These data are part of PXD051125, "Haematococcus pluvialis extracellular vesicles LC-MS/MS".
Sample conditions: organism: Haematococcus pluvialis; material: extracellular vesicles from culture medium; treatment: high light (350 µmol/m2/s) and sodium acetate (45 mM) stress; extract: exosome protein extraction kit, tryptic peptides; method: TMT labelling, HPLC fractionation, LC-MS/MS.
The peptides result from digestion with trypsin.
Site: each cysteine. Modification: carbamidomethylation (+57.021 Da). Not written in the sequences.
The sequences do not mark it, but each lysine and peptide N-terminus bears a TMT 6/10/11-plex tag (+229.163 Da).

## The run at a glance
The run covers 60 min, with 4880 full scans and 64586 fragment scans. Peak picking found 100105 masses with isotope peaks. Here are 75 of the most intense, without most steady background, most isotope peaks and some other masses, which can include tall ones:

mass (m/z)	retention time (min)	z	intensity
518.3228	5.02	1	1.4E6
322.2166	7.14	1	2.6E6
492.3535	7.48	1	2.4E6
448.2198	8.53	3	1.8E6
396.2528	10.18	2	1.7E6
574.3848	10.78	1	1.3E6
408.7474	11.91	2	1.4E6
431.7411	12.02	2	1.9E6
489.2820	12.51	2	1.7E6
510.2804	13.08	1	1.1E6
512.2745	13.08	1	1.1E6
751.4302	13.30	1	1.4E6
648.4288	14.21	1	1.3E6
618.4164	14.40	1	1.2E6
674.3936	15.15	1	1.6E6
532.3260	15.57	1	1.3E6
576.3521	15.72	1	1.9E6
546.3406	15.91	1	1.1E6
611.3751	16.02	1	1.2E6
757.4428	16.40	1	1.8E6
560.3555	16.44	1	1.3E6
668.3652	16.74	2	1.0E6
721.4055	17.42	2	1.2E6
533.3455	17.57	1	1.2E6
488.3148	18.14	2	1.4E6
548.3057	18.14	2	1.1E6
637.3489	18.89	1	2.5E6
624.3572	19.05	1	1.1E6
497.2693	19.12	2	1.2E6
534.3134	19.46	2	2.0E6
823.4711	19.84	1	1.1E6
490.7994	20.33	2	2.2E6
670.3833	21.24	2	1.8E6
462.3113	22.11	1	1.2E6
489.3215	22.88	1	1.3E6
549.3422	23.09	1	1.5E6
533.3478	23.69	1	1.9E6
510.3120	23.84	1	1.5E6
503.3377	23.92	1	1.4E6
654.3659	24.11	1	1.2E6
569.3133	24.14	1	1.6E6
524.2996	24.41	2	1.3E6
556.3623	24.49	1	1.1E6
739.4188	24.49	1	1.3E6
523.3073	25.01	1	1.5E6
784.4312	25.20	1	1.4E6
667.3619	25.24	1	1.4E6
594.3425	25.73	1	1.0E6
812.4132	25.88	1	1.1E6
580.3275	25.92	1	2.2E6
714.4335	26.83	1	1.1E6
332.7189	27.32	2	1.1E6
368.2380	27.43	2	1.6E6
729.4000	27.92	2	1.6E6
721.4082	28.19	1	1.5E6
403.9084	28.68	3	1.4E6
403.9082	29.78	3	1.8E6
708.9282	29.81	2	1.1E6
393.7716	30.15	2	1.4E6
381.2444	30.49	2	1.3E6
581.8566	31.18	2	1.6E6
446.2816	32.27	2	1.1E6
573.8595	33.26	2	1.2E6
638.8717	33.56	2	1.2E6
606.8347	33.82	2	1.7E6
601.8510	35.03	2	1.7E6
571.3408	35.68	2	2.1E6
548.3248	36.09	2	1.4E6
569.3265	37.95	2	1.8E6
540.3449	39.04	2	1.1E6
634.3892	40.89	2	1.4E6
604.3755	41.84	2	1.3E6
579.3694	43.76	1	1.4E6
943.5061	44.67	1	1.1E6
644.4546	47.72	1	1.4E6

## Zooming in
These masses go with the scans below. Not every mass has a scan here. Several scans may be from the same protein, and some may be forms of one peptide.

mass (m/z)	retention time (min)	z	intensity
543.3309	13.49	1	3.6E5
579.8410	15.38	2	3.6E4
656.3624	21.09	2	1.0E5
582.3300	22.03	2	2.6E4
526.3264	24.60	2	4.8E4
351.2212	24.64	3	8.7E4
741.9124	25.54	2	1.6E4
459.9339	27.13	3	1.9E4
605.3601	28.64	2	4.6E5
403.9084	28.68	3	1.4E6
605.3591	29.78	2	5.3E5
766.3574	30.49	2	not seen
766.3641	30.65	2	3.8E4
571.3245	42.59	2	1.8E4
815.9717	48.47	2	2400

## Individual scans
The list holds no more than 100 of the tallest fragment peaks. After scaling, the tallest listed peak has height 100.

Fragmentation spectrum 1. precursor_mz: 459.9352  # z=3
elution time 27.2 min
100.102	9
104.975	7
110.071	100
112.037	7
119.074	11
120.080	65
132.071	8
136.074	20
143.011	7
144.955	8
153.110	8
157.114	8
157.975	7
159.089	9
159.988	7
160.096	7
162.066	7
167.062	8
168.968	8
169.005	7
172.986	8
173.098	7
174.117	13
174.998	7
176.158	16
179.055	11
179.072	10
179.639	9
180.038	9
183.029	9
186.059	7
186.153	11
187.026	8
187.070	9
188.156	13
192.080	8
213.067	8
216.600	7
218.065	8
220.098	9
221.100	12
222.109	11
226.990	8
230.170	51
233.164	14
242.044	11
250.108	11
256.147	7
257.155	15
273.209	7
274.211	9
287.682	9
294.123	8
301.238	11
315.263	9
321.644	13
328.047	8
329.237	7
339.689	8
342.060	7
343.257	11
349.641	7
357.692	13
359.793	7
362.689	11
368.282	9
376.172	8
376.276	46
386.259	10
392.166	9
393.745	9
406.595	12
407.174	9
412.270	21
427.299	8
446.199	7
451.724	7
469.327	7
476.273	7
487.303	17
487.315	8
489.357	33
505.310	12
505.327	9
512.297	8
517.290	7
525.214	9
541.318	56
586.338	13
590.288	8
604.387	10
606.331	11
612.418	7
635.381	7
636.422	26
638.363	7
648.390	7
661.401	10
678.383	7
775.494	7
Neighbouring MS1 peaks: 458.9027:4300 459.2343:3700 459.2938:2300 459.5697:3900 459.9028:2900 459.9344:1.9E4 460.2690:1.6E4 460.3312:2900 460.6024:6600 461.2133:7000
First choice: no peptide assigned

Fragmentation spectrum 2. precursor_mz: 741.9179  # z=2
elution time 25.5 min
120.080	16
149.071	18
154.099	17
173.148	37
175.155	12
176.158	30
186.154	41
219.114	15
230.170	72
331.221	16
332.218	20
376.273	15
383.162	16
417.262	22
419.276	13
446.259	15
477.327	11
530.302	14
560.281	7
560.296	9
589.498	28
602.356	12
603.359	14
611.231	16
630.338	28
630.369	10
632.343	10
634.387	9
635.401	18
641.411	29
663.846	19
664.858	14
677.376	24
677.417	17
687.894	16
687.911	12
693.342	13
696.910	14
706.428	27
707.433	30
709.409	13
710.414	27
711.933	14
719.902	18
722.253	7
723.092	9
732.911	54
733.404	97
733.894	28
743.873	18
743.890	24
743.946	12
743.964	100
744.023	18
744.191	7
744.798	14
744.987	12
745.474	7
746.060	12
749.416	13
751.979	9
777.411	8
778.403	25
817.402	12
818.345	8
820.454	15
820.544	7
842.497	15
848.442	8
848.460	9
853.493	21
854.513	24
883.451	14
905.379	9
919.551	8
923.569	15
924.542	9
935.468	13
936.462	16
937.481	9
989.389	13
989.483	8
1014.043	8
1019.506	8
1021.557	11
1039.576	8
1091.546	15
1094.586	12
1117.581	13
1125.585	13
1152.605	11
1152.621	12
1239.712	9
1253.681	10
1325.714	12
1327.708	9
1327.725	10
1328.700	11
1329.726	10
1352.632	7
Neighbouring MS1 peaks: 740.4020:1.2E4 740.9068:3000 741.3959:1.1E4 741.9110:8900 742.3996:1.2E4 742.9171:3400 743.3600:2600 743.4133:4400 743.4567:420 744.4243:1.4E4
First choice: TNNAFASATK
Confidence: probable, 90%
Competing matches: none in contention
Fragment matches: 376.273 (y(1)), 477.327 (y(2)), 635.401 (y(4)), 706.428 (y(5)), 853.493 (y(6)), 924.542 (y(7)), 1152.621 (y(9)), 331.221 (b(1)), 630.338 (b(4)), 777.411 (b(5)), 848.442 (b(6)), 935.468 (b(7)), 1021.557 (y(8)-17), 989.483 (b(8)-17), 417.262 (a(2)), 749.416 (a(5)), 820.454 (a(6)), 732.911 (p-18^2), 733.404 (p-17^2), 120.080 (immonium F), 230.170 (whole tag)

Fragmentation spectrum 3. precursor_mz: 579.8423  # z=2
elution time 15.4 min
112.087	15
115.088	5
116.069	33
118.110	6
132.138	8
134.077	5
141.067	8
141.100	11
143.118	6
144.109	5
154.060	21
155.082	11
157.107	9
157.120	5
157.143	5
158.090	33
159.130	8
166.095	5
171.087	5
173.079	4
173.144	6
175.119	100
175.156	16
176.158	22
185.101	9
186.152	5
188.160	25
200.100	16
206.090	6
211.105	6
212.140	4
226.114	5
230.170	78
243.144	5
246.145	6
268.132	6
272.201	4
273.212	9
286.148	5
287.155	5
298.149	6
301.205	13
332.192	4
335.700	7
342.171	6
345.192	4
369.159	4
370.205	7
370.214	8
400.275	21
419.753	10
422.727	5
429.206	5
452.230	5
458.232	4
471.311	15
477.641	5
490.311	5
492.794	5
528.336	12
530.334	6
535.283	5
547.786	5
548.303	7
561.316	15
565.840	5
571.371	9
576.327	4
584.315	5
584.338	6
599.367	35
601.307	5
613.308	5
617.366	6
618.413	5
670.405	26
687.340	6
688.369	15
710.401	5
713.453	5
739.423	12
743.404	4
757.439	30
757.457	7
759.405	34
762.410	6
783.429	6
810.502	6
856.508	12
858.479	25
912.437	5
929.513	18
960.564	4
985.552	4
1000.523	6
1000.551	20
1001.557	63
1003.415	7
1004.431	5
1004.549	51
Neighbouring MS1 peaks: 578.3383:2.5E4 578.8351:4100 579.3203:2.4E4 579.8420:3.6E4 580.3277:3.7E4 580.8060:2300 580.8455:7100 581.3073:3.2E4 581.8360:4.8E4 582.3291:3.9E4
First choice: AVAGAASVQR
Confidence: confident, 99%
Competing matches: none in contention
Fragment matches: 175.119 (y(1)), 688.369 (y(7)), 759.405 (y(8)), 858.479 (y(9)), 301.205 (b(1)), 400.275 (b(2)), 471.311 (b(3)), 528.336 (b(4)), 599.367 (b(5)), 670.405 (b(6)), 757.439 (b(7)), 856.508 (b(8)), 157.107 (y(1)-18), 158.090 (y(1)-17), 286.148 (y(2)-17), 739.423 (b(7)-18), 273.212 (a(1)), 571.371 (a(5)), 200.100 (internal-AGA), 112.087 (immonium R-17), 230.170 (whole tag)

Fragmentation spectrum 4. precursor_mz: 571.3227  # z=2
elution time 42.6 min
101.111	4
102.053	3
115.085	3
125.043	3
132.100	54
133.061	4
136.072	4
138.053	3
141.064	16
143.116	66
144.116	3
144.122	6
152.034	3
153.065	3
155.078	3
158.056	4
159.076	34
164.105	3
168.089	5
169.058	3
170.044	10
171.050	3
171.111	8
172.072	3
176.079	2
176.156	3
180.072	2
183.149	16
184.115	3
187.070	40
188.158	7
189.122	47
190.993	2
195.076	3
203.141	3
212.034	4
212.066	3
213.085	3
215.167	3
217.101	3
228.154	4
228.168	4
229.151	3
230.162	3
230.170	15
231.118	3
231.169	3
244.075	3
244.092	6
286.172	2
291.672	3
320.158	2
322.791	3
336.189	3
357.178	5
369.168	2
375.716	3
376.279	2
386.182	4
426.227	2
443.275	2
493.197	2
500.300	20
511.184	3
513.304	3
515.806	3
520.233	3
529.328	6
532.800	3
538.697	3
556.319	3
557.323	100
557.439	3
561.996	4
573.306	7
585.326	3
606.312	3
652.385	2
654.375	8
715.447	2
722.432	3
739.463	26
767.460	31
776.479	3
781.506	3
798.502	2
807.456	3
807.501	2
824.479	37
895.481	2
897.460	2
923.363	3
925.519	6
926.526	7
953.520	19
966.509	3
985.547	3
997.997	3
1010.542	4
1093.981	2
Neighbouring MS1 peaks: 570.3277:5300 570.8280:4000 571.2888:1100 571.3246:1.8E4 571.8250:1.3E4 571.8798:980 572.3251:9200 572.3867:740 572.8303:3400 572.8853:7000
First choice: VNGGPLGEGL
Confidence: confident, 99%
Competing matches: none in contention
Fragment matches: 132.100 (y(1)), 189.122 (y(2)), 585.326 (y(6)), 443.275 (b(2)), 500.300 (b(3)), 557.323 (b(4)), 654.375 (b(5)), 767.460 (b(6)), 824.479 (b(7)), 953.520 (b(8)), 1010.542 (b(9)), 171.111 (y(2)-18), 357.178 (y(4)-18), 807.456 (b(7)-17), 529.328 (a(4)), 739.463 (a(6)), 159.076 (internal-GE-28), 172.072 (internal-NG), 187.070 (internal-GE), 244.092 (internal-GEG), 230.170 (whole tag)

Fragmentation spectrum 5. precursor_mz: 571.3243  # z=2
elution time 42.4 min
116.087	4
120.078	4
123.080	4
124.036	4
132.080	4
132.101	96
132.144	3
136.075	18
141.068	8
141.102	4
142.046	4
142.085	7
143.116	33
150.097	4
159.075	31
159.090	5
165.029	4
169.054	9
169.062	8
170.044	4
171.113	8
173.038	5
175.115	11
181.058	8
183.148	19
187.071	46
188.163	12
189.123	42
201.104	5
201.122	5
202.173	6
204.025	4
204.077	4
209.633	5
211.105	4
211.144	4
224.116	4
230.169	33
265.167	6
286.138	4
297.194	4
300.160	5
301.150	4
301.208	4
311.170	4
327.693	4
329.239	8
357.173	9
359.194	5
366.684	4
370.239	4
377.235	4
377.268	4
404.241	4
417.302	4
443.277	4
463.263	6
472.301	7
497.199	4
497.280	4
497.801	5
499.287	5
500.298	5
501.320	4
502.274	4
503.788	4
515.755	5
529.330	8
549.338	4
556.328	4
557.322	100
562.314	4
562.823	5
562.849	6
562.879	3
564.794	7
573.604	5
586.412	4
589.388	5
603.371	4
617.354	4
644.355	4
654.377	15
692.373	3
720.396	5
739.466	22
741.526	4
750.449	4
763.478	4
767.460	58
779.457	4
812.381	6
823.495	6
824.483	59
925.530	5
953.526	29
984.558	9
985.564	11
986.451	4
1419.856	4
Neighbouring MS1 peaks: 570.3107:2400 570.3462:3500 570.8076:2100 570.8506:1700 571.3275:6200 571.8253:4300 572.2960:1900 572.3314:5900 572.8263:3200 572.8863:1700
The same precursor as scan 4 and at about the same time. Shared peaks include that scan's b(3), b(4), b(5), b(6), b(7), b(8), y(1) and y(2).
First choice: VNGGPLGEGL
Confidence: confident, 99%
Competing matches: none in contention
Fragment matches: 132.101 (y(1)), 189.123 (y(2)), 329.239 (b(1)), 443.277 (b(2)), 500.298 (b(3)), 557.322 (b(4)), 654.377 (b(5)), 767.460 (b(6)), 824.483 (b(7)), 953.526 (b(8)), 171.113 (y(2)-18), 357.173 (y(4)-18), 472.301 (a(3)), 529.330 (a(4)), 739.466 (a(6)), 925.530 (a(8)), 562.314 (p-18^2), 159.075 (internal-GE-28), 169.062 (internal-GE-18), 183.148 (internal-PL-28), 187.071 (internal-GE), 211.144 (internal-PL), 230.169 (whole tag)

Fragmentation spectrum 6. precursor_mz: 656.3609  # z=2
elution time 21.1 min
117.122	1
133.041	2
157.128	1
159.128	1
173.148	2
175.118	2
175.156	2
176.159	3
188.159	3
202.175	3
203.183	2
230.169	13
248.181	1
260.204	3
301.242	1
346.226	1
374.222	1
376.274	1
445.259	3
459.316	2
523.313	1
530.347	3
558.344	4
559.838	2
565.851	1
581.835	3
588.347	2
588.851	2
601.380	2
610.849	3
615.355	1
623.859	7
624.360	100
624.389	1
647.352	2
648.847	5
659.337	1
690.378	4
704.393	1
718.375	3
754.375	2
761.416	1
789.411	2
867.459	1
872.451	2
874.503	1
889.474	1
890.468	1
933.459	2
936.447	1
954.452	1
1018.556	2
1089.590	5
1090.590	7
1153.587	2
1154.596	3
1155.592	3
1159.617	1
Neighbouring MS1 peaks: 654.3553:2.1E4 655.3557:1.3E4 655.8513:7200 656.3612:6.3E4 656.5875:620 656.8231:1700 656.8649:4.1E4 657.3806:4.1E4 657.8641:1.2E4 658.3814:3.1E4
First choice: GSALCAM(+15.99)K
Confidence: probable, 90%
Competing matches: none in contention
Fragment matches: 376.274 (y(1)), 523.313 (y(2)), 754.375 (y(4)), 867.459 (y(5)), 374.222 (b(2)), 445.259 (b(3)), 558.344 (b(4)), 718.375 (b(5)), 789.411 (b(6)), 936.447 (b(7)), 874.503 (y(6)-64), 872.451 (b(7)-64), 346.226 (a(2)), 530.347 (a(4)), 690.378 (a(5)), 761.416 (a(6)), 624.360 (p-64^2), 647.352 (p-18^2), 133.041 (immonium C(cam)), 230.169 (whole tag)

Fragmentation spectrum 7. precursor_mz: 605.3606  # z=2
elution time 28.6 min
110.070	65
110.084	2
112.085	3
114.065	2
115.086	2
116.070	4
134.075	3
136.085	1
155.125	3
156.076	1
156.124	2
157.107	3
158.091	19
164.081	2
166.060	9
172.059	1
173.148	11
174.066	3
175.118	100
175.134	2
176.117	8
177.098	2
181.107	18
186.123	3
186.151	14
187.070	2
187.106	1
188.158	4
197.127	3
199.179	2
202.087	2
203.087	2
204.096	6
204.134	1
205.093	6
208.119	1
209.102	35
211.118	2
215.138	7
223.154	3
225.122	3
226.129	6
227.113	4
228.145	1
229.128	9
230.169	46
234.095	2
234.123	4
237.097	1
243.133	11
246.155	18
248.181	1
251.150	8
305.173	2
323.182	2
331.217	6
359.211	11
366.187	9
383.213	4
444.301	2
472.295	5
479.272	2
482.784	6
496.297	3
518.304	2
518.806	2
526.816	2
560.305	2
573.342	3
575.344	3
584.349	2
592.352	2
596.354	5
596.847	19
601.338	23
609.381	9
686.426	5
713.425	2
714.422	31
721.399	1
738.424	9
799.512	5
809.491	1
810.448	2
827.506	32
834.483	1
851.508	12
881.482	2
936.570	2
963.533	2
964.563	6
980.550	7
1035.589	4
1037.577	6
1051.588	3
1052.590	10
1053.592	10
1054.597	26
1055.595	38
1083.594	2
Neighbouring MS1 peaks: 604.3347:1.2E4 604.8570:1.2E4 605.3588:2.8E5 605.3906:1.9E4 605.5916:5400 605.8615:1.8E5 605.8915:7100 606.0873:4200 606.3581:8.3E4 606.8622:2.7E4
First choice: EIELIHAR
Confidence: possible, 50%
Competing matches: ELELIHAR [possible, 50%]
The sequence fits with Ile and with Leu.
Fragment matches (best match): 175.118 (y(1)), 246.155 (y(2)), 383.213 (y(3)), 496.297 (y(4)), 609.381 (y(5)), 738.424 (y(6)), 851.508 (y(7)), 359.211 (b(1)), 472.295 (b(2)), 601.338 (b(3)), 714.422 (b(4)), 827.506 (b(5)), 964.563 (b(6)), 482.784 (b(6)^2), 518.304 (b(7)^2), 157.107 (y(1)-18), 158.091 (y(1)-17), 228.145 (y(2)-18), 229.128 (y(2)-17), 366.187 (y(3)-17), 479.272 (y(4)-17), 592.352 (y(5)-17), 721.399 (y(6)-17), 834.483 (y(7)-17), 809.491 (b(5)-18), 331.217 (a(1)), 444.301 (a(2)), 573.342 (a(3)), 686.426 (a(4)), 799.512 (a(5)), 936.570 (a(6)), 596.354 (p-18^2), 596.847 (p-17^2), 181.107 (internal-HA-28), 209.102 (internal-HA), 215.138 (internal-IE-28), 223.154 (internal-IH-28), 225.122 (internal-IE-18), 243.133 (internal-IE), 251.150 (internal-IH), 110.070 (immonium H), 112.085 (immonium R-17), 230.169 (whole tag), 518.806 (b(7)^2 13C)

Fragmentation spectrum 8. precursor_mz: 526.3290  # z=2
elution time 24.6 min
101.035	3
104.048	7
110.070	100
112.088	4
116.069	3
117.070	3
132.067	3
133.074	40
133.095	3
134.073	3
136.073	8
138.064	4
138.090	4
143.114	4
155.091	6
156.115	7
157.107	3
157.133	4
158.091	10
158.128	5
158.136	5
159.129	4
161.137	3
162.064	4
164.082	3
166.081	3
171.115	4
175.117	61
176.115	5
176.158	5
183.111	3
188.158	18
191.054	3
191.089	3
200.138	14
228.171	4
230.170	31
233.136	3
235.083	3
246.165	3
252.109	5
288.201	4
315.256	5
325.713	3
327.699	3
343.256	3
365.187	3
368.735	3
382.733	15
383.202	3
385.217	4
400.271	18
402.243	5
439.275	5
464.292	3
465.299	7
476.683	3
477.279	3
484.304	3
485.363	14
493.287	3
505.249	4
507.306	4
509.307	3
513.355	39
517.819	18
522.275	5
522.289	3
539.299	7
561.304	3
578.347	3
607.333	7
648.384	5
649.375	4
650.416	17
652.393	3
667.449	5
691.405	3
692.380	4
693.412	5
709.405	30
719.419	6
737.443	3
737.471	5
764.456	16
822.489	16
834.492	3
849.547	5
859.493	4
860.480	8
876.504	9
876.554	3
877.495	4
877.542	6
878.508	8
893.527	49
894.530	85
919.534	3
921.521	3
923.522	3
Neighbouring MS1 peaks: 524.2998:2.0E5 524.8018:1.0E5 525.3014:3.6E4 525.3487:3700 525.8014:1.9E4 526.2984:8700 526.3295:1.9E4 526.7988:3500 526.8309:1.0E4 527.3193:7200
First choice: LGLHNLR
Confidence: confident, 98%
Competing matches: none in contention
Fragment matches: 175.117 (y(1)), 288.201 (y(2)), 402.243 (y(3)), 539.299 (y(4)), 652.393 (y(5)), 709.405 (y(6)), 343.256 (b(1)), 400.271 (b(2)), 513.355 (b(3)), 650.416 (b(4)), 325.713 (b(4)^2), 764.456 (b(5)), 382.733 (b(5)^2), 877.542 (b(6)), 439.275 (b(6)^2), 157.107 (y(1)-18), 158.091 (y(1)-17), 385.217 (y(3)-17), 522.275 (y(4)-17), 692.380 (y(6)-17), 315.256 (a(1)), 485.363 (a(3)), 849.547 (a(6)), 517.819 (p-17^2), 252.109 (internal-HN), 110.070 (immonium H), 230.170 (whole tag)

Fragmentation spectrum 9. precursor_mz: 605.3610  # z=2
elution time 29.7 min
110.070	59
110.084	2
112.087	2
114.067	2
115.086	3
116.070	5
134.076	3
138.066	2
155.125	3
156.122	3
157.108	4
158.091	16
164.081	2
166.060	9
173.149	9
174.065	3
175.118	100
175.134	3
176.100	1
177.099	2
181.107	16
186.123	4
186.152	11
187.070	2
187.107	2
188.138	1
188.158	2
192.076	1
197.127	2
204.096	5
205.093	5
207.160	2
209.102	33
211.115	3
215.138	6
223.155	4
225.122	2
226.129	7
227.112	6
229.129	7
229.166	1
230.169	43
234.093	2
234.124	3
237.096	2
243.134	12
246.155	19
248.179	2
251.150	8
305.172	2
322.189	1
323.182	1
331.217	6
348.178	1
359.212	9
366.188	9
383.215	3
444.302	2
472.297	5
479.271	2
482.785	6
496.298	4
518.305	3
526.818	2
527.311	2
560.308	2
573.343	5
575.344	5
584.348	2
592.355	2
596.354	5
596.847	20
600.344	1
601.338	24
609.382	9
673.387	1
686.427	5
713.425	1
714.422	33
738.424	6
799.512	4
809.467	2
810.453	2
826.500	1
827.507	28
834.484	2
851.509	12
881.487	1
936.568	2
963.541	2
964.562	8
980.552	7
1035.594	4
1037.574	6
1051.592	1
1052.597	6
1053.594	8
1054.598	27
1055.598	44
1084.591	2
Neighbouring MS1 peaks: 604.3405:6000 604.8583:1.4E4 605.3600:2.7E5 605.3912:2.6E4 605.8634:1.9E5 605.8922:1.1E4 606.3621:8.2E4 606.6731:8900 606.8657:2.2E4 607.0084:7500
First choice: EIELIHAR
Confidence: possible, 50%
Competing matches: ELELIHAR [possible, 50%]
The sequence fits with Ile and with Leu.
Fragment matches (best match): 175.118 (y(1)), 246.155 (y(2)), 383.215 (y(3)), 496.298 (y(4)), 609.382 (y(5)), 738.424 (y(6)), 851.509 (y(7)), 359.212 (b(1)), 472.297 (b(2)), 601.338 (b(3)), 714.422 (b(4)), 827.507 (b(5)), 964.562 (b(6)), 482.785 (b(6)^2), 1035.594 (b(7)), 518.305 (b(7)^2), 157.108 (y(1)-18), 158.091 (y(1)-17), 229.129 (y(2)-17), 366.188 (y(3)-17), 479.271 (y(4)-17), 592.355 (y(5)-17), 834.484 (y(7)-17), 331.217 (a(1)), 444.302 (a(2)), 573.343 (a(3)), 686.427 (a(4)), 799.512 (a(5)), 936.568 (a(6)), 596.354 (p-18^2), 596.847 (p-17^2), 181.107 (internal-HA-28), 209.102 (internal-HA), 215.138 (internal-IE-28), 223.155 (internal-IH-28), 225.122 (internal-IE-18), 243.134 (internal-IE), 251.150 (internal-IH), 322.189 (internal-IHA), 110.070 (immonium H), 112.087 (immonium R-17), 230.169 (whole tag)

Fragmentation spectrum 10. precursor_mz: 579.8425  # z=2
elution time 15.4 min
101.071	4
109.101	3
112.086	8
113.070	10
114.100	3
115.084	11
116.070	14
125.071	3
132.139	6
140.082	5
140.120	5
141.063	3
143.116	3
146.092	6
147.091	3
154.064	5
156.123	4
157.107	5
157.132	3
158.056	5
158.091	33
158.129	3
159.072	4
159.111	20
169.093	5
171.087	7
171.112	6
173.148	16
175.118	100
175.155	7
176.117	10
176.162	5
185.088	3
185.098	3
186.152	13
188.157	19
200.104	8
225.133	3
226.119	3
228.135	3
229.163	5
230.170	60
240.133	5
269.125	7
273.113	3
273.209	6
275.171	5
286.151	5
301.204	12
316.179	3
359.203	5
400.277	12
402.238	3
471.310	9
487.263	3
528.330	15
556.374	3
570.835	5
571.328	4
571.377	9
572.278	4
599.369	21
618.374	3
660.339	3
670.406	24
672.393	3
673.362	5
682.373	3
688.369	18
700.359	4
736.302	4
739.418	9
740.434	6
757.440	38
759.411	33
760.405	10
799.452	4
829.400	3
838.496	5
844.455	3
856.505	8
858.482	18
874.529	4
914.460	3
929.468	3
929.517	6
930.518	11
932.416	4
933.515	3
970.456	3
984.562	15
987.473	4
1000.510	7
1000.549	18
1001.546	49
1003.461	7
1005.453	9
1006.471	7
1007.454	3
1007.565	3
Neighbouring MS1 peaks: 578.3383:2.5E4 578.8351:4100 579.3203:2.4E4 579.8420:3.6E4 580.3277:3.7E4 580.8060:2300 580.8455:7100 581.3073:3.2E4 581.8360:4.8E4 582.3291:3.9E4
Same precursor as scan 3 and at about the same time. Shared peaks include scan 3's b(5), b(6), b(7), b(8), y(1), y(7), y(8) and y(9).
First choice: AVAGAASVQR
Confidence: confident, 99%
Competing matches: none in contention
Fragment matches: 175.118 (y(1)), 316.179 (y(6)^2), 688.369 (y(7)), 759.411 (y(8)), 858.482 (y(9)), 301.204 (b(1)), 400.277 (b(2)), 471.310 (b(3)), 528.330 (b(4)), 599.369 (b(5)), 670.406 (b(6)), 757.440 (b(7)), 856.505 (b(8)), 984.562 (b(9)), 157.107 (y(1)-18), 158.091 (y(1)-17), 286.151 (y(2)-17), 739.418 (b(7)-18), 838.496 (b(8)-18), 273.209 (a(1)), 571.377 (a(5)), 570.835 (p-18^2), 571.328 (p-17^2), 143.116 (internal-VA-28), 171.112 (internal-VA), 228.135 (internal-VQ), 101.071 (immonium Q), 112.086 (immonium R-17), 230.170 (whole tag)

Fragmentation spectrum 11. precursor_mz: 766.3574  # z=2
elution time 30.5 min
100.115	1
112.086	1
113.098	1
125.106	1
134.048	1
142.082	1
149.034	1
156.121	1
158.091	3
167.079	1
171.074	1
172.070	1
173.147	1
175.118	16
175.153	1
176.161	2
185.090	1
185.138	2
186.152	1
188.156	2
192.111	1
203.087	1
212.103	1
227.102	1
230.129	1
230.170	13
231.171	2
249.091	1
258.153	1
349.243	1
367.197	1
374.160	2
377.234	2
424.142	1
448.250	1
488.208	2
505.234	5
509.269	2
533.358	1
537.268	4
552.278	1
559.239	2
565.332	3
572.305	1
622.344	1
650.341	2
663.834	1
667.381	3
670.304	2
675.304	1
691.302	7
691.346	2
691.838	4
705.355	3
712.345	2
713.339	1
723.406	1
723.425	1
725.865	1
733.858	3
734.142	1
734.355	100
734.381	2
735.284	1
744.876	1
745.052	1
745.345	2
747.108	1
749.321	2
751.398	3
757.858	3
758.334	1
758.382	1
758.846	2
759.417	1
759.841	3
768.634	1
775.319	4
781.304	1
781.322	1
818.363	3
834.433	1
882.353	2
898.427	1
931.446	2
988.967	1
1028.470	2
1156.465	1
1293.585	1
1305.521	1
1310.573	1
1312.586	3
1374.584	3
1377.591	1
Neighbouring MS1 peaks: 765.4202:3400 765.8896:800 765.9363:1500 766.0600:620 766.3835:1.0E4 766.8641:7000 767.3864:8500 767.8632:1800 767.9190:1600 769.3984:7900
First choice: FCITM(+15.99)ENSER
Confidence: confident, 99%
Competing matches: none in contention
Fragment matches: 175.118 (y(1)), 505.234 (y(4)), 781.322 (y(6)), 882.353 (y(7)), 377.234 (b(1)), 537.268 (b(2)), 650.341 (b(3)), 751.398 (b(4)), 898.427 (b(5)), 158.091 (y(1)-17), 374.160 (y(3)-17), 488.208 (y(4)-17), 818.363 (y(7)-64), 931.446 (y(8)-64), 834.433 (b(5)-64), 1293.585 (b(9)-64), 349.243 (a(1)), 509.269 (a(2)), 622.344 (a(3)), 723.406 (a(4)), 734.355 (p-64^2), 757.858 (p-17^2), 112.086 (immonium R-17), 230.170 (whole tag), 231.171 (whole tag 13C)

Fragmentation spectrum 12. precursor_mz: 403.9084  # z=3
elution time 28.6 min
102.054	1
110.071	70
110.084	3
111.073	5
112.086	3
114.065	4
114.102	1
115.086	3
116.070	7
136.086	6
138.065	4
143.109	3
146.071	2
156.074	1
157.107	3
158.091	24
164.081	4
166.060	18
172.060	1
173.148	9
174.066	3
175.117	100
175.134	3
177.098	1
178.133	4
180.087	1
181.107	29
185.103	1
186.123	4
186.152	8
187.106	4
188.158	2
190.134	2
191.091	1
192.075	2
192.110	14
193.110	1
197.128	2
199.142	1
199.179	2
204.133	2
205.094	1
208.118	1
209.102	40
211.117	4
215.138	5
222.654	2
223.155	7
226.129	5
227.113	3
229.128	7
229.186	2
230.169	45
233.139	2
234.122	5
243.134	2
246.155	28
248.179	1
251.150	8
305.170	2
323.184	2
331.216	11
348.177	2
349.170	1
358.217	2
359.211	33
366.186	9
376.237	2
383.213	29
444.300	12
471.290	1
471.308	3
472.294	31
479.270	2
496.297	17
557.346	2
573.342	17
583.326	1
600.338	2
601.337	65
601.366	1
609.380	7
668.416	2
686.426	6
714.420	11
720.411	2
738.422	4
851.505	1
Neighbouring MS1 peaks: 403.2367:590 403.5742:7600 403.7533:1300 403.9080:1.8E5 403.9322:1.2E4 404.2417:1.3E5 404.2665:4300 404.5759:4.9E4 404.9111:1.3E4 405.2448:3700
First choice: EIELIHAR
Confidence: possible, 50%
Competing matches: ELELIHAR [possible, 50%]
The sequence fits with Ile and with Leu.
Fragment matches (best match): 175.117 (y(1)), 246.155 (y(2)), 383.213 (y(3)), 192.110 (y(3)^2), 496.297 (y(4)), 609.380 (y(5)), 738.422 (y(6)), 851.505 (y(7)), 359.211 (b(1)), 472.294 (b(2)), 601.337 (b(3)), 714.420 (b(4)), 157.107 (y(1)-18), 158.091 (y(1)-17), 229.128 (y(2)-17), 366.186 (y(3)-17), 479.270 (y(4)-17), 720.411 (y(6)-18), 583.326 (b(3)-18), 331.216 (a(1)), 444.300 (a(2)), 573.342 (a(3)), 686.426 (a(4)), 181.107 (internal-HA-28), 209.102 (internal-HA), 215.138 (internal-IE-28), 223.155 (internal-IH-28), 243.134 (internal-IE), 251.150 (internal-IH), 102.054 (immonium E), 110.071 (immonium H), 112.086 (immonium R-17), 230.169 (whole tag), 111.073 (immonium H 13C)

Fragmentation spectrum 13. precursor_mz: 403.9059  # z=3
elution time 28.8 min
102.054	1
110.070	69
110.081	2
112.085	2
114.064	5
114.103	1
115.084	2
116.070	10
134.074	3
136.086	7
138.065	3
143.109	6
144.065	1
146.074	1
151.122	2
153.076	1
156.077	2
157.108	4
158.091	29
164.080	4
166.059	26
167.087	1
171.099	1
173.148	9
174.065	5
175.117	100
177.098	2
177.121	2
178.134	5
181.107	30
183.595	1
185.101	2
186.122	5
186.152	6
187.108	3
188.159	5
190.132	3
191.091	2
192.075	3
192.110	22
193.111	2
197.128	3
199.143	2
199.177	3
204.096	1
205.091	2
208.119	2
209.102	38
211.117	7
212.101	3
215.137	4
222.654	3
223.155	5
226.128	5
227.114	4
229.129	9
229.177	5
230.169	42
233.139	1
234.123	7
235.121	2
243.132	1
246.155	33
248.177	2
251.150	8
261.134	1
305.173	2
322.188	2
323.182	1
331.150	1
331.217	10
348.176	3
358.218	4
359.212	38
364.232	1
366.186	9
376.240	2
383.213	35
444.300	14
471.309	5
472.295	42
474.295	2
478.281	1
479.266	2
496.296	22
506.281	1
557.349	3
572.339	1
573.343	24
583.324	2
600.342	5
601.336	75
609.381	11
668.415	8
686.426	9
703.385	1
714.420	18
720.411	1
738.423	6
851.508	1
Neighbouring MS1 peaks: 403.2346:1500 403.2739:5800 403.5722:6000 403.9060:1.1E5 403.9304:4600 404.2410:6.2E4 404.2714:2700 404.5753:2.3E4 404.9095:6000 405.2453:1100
First choice: EIELIHAR
Confidence: possible, 45%
Competing matches: ELELIHAR [possible, 45%]
The sequence fits with Ile and with Leu.
Fragment matches (best match): 175.117 (y(1)), 246.155 (y(2)), 383.213 (y(3)), 192.110 (y(3)^2), 496.296 (y(4)), 609.381 (y(5)), 738.423 (y(6)), 851.508 (y(7)), 359.212 (b(1)), 472.295 (b(2)), 601.336 (b(3)), 714.420 (b(4)), 157.108 (y(1)-18), 158.091 (y(1)-17), 229.129 (y(2)-17), 366.186 (y(3)-17), 183.595 (y(3)-17^2), 479.266 (y(4)-17), 720.411 (y(6)-18), 583.324 (b(3)-18), 331.217 (a(1)), 444.300 (a(2)), 573.343 (a(3)), 686.426 (a(4)), 181.107 (internal-HA-28), 209.102 (internal-HA), 215.137 (internal-IE-28), 223.155 (internal-IH-28), 243.132 (internal-IE), 251.150 (internal-IH), 322.188 (internal-IHA), 364.232 (internal-LIH), 102.054 (immonium E), 110.070 (immonium H), 112.085 (immonium R-17), 230.169 (whole tag)

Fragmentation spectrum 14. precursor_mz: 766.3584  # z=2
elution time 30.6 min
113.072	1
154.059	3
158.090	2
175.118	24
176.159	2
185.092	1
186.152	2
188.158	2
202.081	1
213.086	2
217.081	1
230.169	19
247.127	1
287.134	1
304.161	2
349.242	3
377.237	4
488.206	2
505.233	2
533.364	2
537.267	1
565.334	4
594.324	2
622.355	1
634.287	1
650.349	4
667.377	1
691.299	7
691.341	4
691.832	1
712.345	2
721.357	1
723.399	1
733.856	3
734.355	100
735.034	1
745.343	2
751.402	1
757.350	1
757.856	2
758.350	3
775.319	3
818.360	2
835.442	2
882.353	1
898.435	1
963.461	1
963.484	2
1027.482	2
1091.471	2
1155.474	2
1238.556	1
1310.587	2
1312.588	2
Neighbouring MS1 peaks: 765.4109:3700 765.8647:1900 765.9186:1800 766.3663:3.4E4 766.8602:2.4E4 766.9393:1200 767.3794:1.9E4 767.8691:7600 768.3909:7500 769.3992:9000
Same precursor as scan 11 and at about the same time. Shared peaks include that scan's b(1), b(2), b(3), b(4), b(5), y(1), y(4) and y(7).
First choice: FCITM(+15.99)ENSER
Confidence: confident, 99%
Competing matches: none in contention
Fragment matches: 175.118 (y(1)), 304.161 (y(2)), 505.233 (y(4)), 634.287 (y(5)), 882.353 (y(7)), 1155.474 (y(9)), 377.237 (b(1)), 537.267 (b(2)), 650.349 (b(3)), 751.402 (b(4)), 898.435 (b(5)), 1027.482 (b(6)), 158.090 (y(1)-17), 287.134 (y(2)-17), 488.206 (y(4)-17), 818.360 (y(7)-64), 1091.471 (y(9)-64), 963.484 (b(6)-64), 349.242 (a(1)), 622.355 (a(3)), 723.399 (a(4)), 734.355 (p-64^2), 757.350 (p-18^2), 230.169 (whole tag), 757.856 (p-18^2 13C)

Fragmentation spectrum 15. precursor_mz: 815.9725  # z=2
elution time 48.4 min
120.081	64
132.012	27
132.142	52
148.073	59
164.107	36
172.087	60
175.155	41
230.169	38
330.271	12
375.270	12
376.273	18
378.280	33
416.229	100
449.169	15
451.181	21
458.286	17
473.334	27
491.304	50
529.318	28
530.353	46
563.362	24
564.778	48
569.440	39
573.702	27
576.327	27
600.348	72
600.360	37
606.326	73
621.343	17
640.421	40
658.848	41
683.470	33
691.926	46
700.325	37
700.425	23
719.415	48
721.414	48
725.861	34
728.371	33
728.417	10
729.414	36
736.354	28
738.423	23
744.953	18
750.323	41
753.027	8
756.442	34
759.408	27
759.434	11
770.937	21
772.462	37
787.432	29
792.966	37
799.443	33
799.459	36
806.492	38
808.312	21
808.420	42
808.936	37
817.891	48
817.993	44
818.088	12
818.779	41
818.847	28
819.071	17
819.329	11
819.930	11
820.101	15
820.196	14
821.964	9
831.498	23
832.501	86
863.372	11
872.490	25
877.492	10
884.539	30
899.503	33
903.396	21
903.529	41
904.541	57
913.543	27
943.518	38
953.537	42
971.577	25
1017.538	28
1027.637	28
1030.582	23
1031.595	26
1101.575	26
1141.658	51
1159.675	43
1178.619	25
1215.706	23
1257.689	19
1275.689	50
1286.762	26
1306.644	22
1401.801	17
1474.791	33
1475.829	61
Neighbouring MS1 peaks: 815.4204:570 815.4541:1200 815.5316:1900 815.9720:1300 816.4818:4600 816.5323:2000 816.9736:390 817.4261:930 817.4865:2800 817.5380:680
First choice: DALAQAILDDK
Confidence: confident, 99%
Competing matches: none in contention
Fragment matches: 376.273 (y(1)), 491.304 (y(2)), 606.326 (y(3)), 719.415 (y(4)), 832.501 (y(5)), 903.529 (y(6)), 1031.595 (y(7)), 1215.706 (y(9)), 1286.762 (y(10)), 416.229 (b(2)), 529.318 (b(3)), 600.360 (b(4)), 728.417 (b(5)), 799.443 (b(6)), 230.169 (whole tag)

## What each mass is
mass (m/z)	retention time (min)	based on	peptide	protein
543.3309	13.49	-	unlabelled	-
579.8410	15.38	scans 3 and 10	AVAGAASVQR	Uncharacterized protein (A0A6A0A486)
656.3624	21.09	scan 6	GSALCAM(+15.99)K	Elongation factor Tu (A0A699Z199)
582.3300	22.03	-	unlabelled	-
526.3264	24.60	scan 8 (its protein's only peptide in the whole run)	LGLHNLR	ADP-ribosylation factor (A0A6A0AFJ3) (rests on one peptide)
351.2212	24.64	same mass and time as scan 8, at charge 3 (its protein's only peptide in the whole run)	LGLHNLR	ADP-ribosylation factor (A0A6A0AFJ3) (rests on one peptide)
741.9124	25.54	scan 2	TNNAFASATK	Chlorophyll a-b binding protein, chloroplastic (A0A699YTR9)
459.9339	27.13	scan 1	unlabelled	-
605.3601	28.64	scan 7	EIELIHAR (I or L uncertain)	Chlorophyll a-b binding protein, chloroplastic (A0A699YTR9)
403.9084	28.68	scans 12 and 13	EIELIHAR (I or L uncertain)	Chlorophyll a-b binding protein, chloroplastic (A0A699YTR9)
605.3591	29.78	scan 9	EIELIHAR (I or L uncertain)	Chlorophyll a-b binding protein, chloroplastic (A0A699YTR9)
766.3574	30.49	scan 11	FCITM(+15.99)ENSER	Fucosyltransferase (A0A699YTU2)
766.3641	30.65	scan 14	FCITM(+15.99)ENSER	Fucosyltransferase (A0A699YTU2)
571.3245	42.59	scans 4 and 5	VNGGPLGEGL	Chlorophyll a-b binding protein, chloroplastic (A0A699YTR9)
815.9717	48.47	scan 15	DALAQAILDDK	Fucosyltransferase (A0A699YTU2)

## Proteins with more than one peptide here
- Scans 2, 4, 5, 7, 9, 12 and 13: 3 peptides of Chlorophyll a-b binding protein, chloroplastic (HaLaN_09459, A0A699YTR9, Haematococcus lacustris). These scans cover residues 83-90, 164-173 and 239-248 of its 253 residues.
- Scans 11, 14 and 15: 2 peptides of Fucosyltransferase (HaLaN_05678, A0A699YTU2, Haematococcus lacustris). These scans cover residues 77-87 and 119-128 of its 305 residues.